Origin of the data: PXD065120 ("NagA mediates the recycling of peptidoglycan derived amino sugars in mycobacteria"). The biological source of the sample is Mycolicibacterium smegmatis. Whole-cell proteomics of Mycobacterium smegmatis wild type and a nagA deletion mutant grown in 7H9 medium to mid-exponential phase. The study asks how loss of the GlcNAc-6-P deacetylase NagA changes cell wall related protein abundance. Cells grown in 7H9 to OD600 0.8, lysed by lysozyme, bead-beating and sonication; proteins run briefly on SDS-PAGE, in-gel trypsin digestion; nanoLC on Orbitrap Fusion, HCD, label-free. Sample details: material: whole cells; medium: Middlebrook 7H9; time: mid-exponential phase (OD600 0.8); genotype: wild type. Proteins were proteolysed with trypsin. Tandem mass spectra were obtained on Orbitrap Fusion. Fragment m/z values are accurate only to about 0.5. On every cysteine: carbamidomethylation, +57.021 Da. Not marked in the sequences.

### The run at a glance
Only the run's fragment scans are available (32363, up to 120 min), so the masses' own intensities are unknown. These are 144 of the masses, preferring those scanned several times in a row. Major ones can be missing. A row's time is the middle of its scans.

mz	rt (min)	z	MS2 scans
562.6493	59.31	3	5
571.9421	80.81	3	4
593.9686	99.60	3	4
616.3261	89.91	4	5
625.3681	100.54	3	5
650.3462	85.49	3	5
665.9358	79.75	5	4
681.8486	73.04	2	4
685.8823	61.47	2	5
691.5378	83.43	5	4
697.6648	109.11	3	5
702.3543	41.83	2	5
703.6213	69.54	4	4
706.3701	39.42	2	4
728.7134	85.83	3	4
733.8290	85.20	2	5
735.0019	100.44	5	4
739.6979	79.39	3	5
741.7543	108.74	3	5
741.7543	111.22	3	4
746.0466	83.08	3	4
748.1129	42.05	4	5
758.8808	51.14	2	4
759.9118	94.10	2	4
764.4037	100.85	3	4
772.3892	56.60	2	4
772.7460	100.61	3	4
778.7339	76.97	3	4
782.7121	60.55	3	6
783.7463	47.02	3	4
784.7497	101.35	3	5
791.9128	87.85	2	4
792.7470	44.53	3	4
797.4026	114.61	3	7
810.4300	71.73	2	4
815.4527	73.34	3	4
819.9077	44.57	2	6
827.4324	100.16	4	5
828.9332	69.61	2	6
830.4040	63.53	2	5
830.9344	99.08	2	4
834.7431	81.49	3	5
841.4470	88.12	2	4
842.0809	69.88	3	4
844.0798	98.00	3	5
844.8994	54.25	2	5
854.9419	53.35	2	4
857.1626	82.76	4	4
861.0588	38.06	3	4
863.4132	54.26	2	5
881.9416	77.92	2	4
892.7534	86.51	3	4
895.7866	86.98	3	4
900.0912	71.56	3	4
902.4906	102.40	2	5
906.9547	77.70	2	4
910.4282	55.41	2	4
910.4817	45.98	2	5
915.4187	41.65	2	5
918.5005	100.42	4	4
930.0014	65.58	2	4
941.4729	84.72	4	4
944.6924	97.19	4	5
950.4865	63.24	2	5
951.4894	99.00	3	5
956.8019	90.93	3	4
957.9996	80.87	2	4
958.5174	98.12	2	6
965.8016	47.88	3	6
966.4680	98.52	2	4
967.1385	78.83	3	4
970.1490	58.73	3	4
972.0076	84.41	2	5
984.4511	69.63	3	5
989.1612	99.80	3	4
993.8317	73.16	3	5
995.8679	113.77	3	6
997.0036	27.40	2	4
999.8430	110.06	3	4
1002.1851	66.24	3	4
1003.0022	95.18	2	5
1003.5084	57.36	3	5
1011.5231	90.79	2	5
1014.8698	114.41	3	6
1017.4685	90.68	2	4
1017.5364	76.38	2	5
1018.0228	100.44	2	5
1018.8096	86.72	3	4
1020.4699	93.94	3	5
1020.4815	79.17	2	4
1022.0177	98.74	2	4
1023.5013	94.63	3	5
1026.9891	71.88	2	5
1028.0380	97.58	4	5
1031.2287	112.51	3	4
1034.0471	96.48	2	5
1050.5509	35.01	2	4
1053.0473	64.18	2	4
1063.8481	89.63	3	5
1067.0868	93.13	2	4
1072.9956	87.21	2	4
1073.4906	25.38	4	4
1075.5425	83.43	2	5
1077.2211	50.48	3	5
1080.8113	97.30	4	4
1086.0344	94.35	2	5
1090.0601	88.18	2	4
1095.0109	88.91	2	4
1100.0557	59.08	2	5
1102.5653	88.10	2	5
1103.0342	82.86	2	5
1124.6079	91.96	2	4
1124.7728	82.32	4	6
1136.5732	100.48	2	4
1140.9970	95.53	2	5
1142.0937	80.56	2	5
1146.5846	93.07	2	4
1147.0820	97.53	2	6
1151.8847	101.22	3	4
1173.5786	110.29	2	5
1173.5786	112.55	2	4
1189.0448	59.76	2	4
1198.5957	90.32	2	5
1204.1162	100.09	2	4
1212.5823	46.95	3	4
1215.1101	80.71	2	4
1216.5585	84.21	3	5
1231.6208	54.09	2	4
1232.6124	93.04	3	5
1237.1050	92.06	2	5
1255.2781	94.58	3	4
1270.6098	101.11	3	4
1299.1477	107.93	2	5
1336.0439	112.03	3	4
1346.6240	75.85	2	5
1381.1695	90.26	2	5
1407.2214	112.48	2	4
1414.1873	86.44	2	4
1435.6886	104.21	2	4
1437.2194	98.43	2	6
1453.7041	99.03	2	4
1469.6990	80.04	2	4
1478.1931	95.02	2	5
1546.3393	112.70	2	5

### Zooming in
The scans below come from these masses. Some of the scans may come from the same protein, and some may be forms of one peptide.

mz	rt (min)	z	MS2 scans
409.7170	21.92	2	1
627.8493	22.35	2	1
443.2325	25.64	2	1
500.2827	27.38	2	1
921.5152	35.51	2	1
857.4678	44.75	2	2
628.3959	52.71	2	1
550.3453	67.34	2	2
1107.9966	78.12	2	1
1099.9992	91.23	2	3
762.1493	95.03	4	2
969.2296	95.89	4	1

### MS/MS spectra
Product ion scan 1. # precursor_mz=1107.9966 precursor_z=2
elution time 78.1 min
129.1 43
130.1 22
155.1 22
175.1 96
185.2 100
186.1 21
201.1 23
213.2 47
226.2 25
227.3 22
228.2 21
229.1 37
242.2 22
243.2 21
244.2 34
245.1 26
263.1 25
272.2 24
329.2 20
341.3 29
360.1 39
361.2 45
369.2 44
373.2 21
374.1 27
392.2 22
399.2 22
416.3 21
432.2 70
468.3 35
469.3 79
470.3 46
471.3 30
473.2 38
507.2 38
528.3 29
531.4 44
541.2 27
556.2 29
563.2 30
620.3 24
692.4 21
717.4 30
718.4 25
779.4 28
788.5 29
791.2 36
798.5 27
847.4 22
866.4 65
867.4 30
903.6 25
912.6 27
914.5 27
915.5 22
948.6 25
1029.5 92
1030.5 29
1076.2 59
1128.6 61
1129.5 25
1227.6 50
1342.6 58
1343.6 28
Call: IDEDM(ox)PGVDVVYSSEFSGPR
Assignment confidence: secure, 99%
Protein: HAD-superfamily hydrolase, subfamily IIA (MSMEI_0846, I7G2K2)
Assignments: 175.1 y1; 201.1 a2; 229.1 b2; 272.2 y2; 329.2 y3; 399.2 y4-NH3; 416.3 y4; 473.2 b4; 563.2 y5; 620.3 b5; 692.4 y6; 717.4 b6; 779.4 y7; 798.5 y15++; 866.4 y8; 867.4 y8 13C; 1029.5 y9; 1030.5 y9 13C; 1128.6 y10; 1129.5 y10 13C; 1227.6 y11; 1342.6 y12; 1343.6 y12 13C

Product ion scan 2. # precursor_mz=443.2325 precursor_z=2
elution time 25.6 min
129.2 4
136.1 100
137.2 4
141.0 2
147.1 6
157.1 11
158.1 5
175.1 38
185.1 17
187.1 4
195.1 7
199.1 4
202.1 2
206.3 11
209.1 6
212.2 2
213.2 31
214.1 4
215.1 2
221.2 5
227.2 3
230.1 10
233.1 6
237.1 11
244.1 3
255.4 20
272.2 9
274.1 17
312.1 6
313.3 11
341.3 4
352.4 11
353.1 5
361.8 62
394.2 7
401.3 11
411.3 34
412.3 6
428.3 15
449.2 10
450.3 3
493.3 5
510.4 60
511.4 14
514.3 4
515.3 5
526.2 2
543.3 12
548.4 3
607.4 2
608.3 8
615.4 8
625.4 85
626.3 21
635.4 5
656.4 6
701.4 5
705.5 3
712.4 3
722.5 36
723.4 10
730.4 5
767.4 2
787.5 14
Call: YPDVHVR
Assignment confidence: secure, 99%
Protein: UspA domain protein (MSMEI_3854, I7G3Z3)
Assignments: 157.1 y1-H2O; 175.1 y1; 233.1 a2; 274.1 y2; 313.3 y5++; 361.8 y6++; 394.2 y3-NH3; 411.3 y3; 412.3 y3 13C; 493.3 y4-NH3; 510.4 y4; 511.4 y4 13C; 607.4 y5-H2O; 608.3 y5-NH3; 625.4 y5; 626.3 y5 13C; 722.5 y6; 723.4 y6 13C

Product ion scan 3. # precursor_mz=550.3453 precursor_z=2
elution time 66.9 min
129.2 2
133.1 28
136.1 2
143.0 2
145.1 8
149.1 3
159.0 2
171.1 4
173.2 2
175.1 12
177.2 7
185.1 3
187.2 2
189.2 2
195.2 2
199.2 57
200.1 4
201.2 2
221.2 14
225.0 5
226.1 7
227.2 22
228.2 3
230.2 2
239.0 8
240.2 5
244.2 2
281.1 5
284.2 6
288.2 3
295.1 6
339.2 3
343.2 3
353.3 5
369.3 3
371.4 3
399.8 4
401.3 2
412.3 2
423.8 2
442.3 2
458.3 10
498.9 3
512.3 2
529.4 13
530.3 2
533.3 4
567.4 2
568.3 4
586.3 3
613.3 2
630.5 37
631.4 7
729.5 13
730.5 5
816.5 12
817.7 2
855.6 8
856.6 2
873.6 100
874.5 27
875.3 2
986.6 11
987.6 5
Call: LLGSVTAGLIR
Assignment confidence: secure, 99%
Protein: UspA domain protein (MSMEI_3854, I7G3Z3)
Assignments: 175.1 y1; 199.2 a2; 227.2 b2; 284.2 b3; 288.2 y2; 343.2 a4; 353.3 b4-H2O; 371.4 b4; 401.3 y3; 458.3 y4; 512.3 y5-NH3; 529.4 y5; 530.3 y5 13C; 630.5 y6; 631.4 y6 13C; 729.5 y7; 730.5 y7 13C; 816.5 y8; 855.6 y9-H2O; 873.6 y9; 874.5 y9 13C; 986.6 y10; 987.6 y10 13C

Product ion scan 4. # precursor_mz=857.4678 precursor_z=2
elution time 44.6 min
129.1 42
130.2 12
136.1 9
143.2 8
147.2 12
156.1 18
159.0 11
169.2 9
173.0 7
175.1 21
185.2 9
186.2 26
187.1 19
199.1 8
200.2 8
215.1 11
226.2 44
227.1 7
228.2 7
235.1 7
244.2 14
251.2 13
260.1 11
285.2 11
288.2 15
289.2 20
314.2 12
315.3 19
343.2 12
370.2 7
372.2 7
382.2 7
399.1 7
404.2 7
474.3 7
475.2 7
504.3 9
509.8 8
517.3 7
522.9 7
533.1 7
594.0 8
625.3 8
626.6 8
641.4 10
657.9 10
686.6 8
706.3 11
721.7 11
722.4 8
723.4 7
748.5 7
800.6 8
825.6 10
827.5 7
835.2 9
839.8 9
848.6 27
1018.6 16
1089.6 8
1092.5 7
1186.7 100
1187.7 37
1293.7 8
Call: ATAVGKPAPEGFLAAASR
Assignment confidence: secure, 99%
Protein: HAD-superfamily hydrolase, subfamily IIA (MSMEI_0846, I7G2K2)
Assignments: 156.1 b2-NH3; 173.0 b2; 175.1 y1; 226.2 b3-H2O; 244.2 b3; 315.3 a4 or y3-H2O; 343.2 b4; 372.2 a5; 382.2 b5-H2O; 404.2 y4; 475.2 y5; 509.8 y10++; 594.0 y12++; 625.3 b7; 657.9 y13++; 686.6 y14++; 848.6 parent-H2O++; 1018.6 y10; 1089.6 y11; 1186.7 y12; 1187.7 y12 13C; 1293.7 b14-NH3

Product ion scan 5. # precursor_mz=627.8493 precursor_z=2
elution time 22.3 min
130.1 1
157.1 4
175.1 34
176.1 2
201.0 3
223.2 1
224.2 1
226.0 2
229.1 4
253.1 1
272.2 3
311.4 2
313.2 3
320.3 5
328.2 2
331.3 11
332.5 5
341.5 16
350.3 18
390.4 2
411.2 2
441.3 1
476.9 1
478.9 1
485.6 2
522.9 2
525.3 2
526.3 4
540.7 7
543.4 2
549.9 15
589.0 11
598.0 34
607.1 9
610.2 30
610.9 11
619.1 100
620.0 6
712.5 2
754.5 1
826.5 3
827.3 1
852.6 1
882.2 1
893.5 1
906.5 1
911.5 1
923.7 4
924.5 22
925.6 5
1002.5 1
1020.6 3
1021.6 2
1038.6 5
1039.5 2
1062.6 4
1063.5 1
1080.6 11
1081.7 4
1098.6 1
Call: EVVLDRPDRR
Assignment confidence: secure, 99%
Protein: UspA domain protein (MSMEI_3854, I7G3Z3)
Assignments: 157.1 y1-H2O; 175.1 y1; 201.0 a2; 229.1 b2; 313.2 y2-H2O; 328.2 b3; 331.3 y2; 341.5 y5-H2O++; 350.3 y5++; 525.3 y4-H2O; 526.3 y4-NH3; 543.4 y4; 619.1 parent-H2O++; 712.5 b6; 906.5 b8-H2O; 924.5 b8; 925.6 b8 13C; 1062.6 b9-H2O; 1080.6 b9; 1081.7 b9 13C

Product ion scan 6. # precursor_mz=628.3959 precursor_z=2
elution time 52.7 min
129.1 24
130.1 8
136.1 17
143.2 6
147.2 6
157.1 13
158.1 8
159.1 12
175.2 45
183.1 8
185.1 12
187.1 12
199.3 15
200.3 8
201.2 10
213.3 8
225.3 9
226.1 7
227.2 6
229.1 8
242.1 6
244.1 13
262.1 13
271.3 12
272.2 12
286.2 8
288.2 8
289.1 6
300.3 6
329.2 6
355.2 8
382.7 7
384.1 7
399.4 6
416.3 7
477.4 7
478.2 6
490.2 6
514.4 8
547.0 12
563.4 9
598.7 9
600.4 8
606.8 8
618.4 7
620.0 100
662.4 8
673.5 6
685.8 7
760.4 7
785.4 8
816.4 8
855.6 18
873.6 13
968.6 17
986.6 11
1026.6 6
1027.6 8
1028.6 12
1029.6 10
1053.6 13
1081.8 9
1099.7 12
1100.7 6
Compared with scan 3, the neutral mass is about 156.10 Da heavier. Recurring here: that scan's y1, y2, y8, y9 and y10.
Call: RLLGSVTAGLIR
Assignment confidence: secure, 99%
Protein: UspA domain protein (MSMEI_3854, I7G3Z3)
Assignments: 129.1 a1; 157.1 y1-H2O; 175.2 y1; 242.1 a2; 271.3 y2-NH3; 288.2 y2; 355.2 a3; 816.4 y8; 855.6 b9; 873.6 y9; 968.6 b10; 986.6 y10; 1081.8 b11; 1099.7 y11; 1100.7 y11 13C

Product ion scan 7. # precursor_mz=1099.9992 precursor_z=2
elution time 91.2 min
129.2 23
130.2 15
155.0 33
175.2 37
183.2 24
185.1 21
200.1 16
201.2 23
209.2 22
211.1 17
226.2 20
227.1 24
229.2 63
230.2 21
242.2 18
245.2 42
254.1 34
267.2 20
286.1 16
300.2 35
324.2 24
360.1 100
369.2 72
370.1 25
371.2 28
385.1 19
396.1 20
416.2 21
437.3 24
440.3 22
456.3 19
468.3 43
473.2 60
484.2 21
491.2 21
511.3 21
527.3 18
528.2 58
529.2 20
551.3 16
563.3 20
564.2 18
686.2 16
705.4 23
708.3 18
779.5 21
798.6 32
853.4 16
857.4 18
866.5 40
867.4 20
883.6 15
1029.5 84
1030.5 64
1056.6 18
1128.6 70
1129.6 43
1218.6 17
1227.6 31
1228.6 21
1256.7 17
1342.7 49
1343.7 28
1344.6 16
Compared with scan 1, this peptide measures about 15.99 Da lighter. The peaks in common include that scan's y5, y7, y8, y9, y10, y11, y12 and y15++.
Call: IDEDMPGVDVVYSSEFSGPR
Assignment confidence: secure, 99%
Protein: HAD-superfamily hydrolase, subfamily IIA (MSMEI_0846, I7G2K2)
Assignments: 175.2 y1; 201.2 a2; 211.1 b2-H2O; 229.2 b2; 254.1 y2-H2O; 416.2 y4; 473.2 b4; 563.3 y5; 779.5 y7; 798.6 y15++; 857.4 b8; 866.5 y8; 867.4 y8 13C; 1029.5 y9; 1030.5 y9 13C; 1128.6 y10; 1129.6 y10 13C; 1227.6 y11; 1228.6 y11 13C; 1342.7 y12; 1343.7 y12 13C

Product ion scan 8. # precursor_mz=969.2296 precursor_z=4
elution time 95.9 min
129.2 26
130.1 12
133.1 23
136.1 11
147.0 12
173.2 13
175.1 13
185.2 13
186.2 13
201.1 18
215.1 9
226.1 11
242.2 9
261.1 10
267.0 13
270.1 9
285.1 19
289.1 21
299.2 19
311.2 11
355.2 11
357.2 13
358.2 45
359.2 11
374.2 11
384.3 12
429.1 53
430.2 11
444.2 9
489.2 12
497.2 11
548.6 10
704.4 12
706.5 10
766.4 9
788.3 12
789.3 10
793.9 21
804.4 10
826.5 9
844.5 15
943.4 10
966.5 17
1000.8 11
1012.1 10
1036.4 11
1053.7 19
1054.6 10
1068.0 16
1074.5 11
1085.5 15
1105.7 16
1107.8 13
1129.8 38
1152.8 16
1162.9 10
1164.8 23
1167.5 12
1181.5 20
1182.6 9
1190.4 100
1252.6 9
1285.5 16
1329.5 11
Call: AGCSLADSITAEELQAWKDDHPGAVVVSYVNTTAAVK
Assignment confidence: probable, 90%
Protein: Quinolinate synthase (nadA, I7G8R1)
Assignments: 129.2 b2; 136.1 Y immonium; 261.1 a3; 289.1 b3; 358.2 b4-H2O; 359.2 b4-H2O 13C; 704.4 y7; 966.5 b18++ or y9; 1036.4 y20++; 1053.7 y10; 1054.6 y10 13C; 1152.8 y11; 1164.8 y22++; 1285.5 y24++

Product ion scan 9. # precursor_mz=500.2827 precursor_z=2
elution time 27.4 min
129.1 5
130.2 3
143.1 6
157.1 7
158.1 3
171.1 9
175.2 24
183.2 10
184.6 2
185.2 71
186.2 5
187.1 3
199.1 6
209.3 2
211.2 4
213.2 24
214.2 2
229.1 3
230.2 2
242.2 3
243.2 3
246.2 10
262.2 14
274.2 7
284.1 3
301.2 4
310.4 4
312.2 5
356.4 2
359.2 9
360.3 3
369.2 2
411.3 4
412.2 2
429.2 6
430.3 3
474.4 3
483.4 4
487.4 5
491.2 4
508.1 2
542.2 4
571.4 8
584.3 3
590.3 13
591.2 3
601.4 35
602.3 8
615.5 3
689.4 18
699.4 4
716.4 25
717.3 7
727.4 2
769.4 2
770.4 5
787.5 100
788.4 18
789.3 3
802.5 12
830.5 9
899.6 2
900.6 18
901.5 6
Call: VLADNQIAR
Assignment confidence: secure, 99%
Protein: HAD-superfamily hydrolase, subfamily IIA (MSMEI_0846, I7G2K2)
Assignments: 157.1 y1-H2O; 175.2 y1; 185.2 a2; 213.2 b2; 246.2 y2; 301.2 y5++; 359.2 y3; 360.3 y3 13C; 487.4 y4; 601.4 y5; 602.3 y5 13C; 699.4 y6-NH3; 716.4 y6; 717.3 y6 13C; 769.4 y7-H2O; 770.4 y7-NH3; 787.5 y7; 788.4 y7 13C; 900.6 y8; 901.5 y8 13C

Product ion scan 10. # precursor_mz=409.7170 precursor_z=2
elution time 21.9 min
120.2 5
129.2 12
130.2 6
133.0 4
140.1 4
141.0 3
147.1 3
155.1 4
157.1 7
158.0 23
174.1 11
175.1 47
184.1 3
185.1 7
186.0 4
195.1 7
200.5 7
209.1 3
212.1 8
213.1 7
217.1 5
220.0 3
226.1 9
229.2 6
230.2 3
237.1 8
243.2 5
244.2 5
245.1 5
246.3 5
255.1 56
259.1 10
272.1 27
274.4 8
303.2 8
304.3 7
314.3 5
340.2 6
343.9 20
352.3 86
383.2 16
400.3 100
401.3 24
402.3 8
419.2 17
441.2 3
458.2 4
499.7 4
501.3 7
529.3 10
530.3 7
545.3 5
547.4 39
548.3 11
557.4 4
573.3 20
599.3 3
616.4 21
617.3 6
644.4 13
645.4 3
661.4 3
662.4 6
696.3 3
Call: DRFPGAR
Assignment confidence: secure, 99%
Protein: HAD-superfamily hydrolase, subfamily IIA (MSMEI_0846, I7G2K2)
Assignments: 120.2 F immonium; 157.1 y1-H2O; 175.1 y1; 244.2 a2; 255.1 b2-NH3; 272.1 b2; 274.4 y5++; 303.2 y3; 352.3 y6++; 383.2 y4-NH3; 400.3 y4; 401.3 y4 13C; 419.2 b3; 529.3 y5-H2O; 545.3 a5; 547.4 y5; 548.3 y5 13C; 573.3 b5; 616.4 a6; 644.4 b6; 645.4 b6 13C

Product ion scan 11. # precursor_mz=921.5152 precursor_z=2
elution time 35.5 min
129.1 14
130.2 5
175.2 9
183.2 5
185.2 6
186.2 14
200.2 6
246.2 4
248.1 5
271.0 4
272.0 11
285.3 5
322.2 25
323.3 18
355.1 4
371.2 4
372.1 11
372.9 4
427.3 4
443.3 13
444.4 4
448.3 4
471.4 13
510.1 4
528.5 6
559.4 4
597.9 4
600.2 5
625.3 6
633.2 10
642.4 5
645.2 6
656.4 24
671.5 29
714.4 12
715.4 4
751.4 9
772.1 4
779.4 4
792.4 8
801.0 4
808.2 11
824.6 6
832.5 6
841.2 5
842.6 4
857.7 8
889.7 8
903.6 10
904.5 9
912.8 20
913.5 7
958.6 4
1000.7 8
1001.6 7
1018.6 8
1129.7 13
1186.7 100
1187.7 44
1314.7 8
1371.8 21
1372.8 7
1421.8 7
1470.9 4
Relative to scan 4, the neutral mass is about 128.09 Da heavier. The peaks in common include scan 4's y1, y10 and y12. Moved by the same mass: that scan's b3 to 372.1 (b4 here), b4 to 471.4 (b5 here).
Call: KATAVGKPAPEGFLAAASR
Assignment confidence: secure, 99%
Protein: HAD-superfamily hydrolase, subfamily IIA (MSMEI_0846, I7G2K2)
Assignments: 175.2 y1; 183.2 b2-NH3; 200.2 b2; 355.1 b4-NH3; 372.1 b4; 443.3 a5; 471.4 b5; 528.5 b6; 656.4 b7; 792.4 y8; 824.6 b9; 857.7 y18++; 903.6 b10-H2O or y9-H2O; 912.8 parent-H2O++; 1000.7 y10-H2O; 1018.6 y10; 1186.7 y12; 1187.7 y12 13C; 1314.7 y13; 1371.8 y14; 1372.8 y14 13C; 1421.8 b15-NH3; 1470.9 y15

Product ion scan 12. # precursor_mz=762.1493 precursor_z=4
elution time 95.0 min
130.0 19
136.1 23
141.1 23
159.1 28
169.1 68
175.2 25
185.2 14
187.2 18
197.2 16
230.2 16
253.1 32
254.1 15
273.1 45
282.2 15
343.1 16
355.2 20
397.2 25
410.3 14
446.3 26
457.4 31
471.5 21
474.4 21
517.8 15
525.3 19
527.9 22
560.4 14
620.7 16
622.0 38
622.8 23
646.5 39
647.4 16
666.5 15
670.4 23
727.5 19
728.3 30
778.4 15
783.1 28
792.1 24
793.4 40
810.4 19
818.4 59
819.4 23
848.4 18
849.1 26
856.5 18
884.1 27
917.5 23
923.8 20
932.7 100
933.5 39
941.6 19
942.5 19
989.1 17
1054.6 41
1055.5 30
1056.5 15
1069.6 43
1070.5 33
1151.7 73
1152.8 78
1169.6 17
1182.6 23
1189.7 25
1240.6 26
Call: GATLLAHNYQLPAIQDVADHVGDSLALSR
Assignment confidence: secure, 98%
Protein: Quinolinate synthase (nadA, I7G8R1)
Assignments: 136.1 Y immonium; 175.2 y1; 230.2 b3; 343.1 b4; 446.3 y4; 471.5 b9++; 527.9 y10++; 622.0 y18+++; 646.5 y6; 647.4 y6 13C; 670.4 y13++; 728.3 y14++; 778.4 b8; 792.1 y15++; 818.4 y8; 819.4 y8 13C; 848.4 y16++; 884.1 y17++; 917.5 y9; 932.7 y18++; 941.6 b9; 989.1 y19++; 1054.6 y10; 1055.5 y10 13C; 1069.6 b10; 1070.5 b10 13C; 1169.6 y11; 1182.6 b11; 1240.6 y12

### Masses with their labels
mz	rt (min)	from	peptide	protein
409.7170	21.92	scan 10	DRFPGAR	HAD-superfamily hydrolase, subfamily IIA (I7G2K2)
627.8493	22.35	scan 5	EVVLDRPDRR	UspA domain protein (I7G3Z3)
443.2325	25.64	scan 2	YPDVHVR	UspA domain protein (I7G3Z3)
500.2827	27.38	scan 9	VLADNQIAR	HAD-superfamily hydrolase, subfamily IIA (I7G2K2)
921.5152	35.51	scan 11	KATAVGKPAPEGFLAAASR	HAD-superfamily hydrolase, subfamily IIA (I7G2K2)
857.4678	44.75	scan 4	ATAVGKPAPEGFLAAASR	HAD-superfamily hydrolase, subfamily IIA (I7G2K2)
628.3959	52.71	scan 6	RLLGSVTAGLIR	UspA domain protein (I7G3Z3)
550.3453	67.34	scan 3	LLGSVTAGLIR	UspA domain protein (I7G3Z3)
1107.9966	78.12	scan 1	IDEDM(ox)PGVDVVYSSEFSGPR	HAD-superfamily hydrolase, subfamily IIA (I7G2K2)
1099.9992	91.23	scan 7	IDEDMPGVDVVYSSEFSGPR	HAD-superfamily hydrolase, subfamily IIA (I7G2K2)
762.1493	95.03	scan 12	GATLLAHNYQLPAIQDVADHVGDSLALSR	nadA
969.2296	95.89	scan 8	AGCSLADSITAEELQAWKDDHPGAVVVSYVNTTAAVK	nadA

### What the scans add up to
- Scans 1, 4, 7, 9, 10 and 11: 5 peptides of HAD-superfamily hydrolase, subfamily IIA (MSMEI_0846, I7G2K2). These scans cover residues 30-38, 81-87, 96-115 and 183-201 of its 271 residues.
- Scans 2, 3, 5 and 6: 4 peptides of UspA domain protein (MSMEI_3854, I7G3Z3). These scans cover residues 129-140, 233-239 and 241-250 of its 296 residues.
- Scans 8 and 12: 2 peptides of Quinolinate synthase (nadA, I7G8R1). These scans cover residues 60-88 and 126-162 of its 363 residues.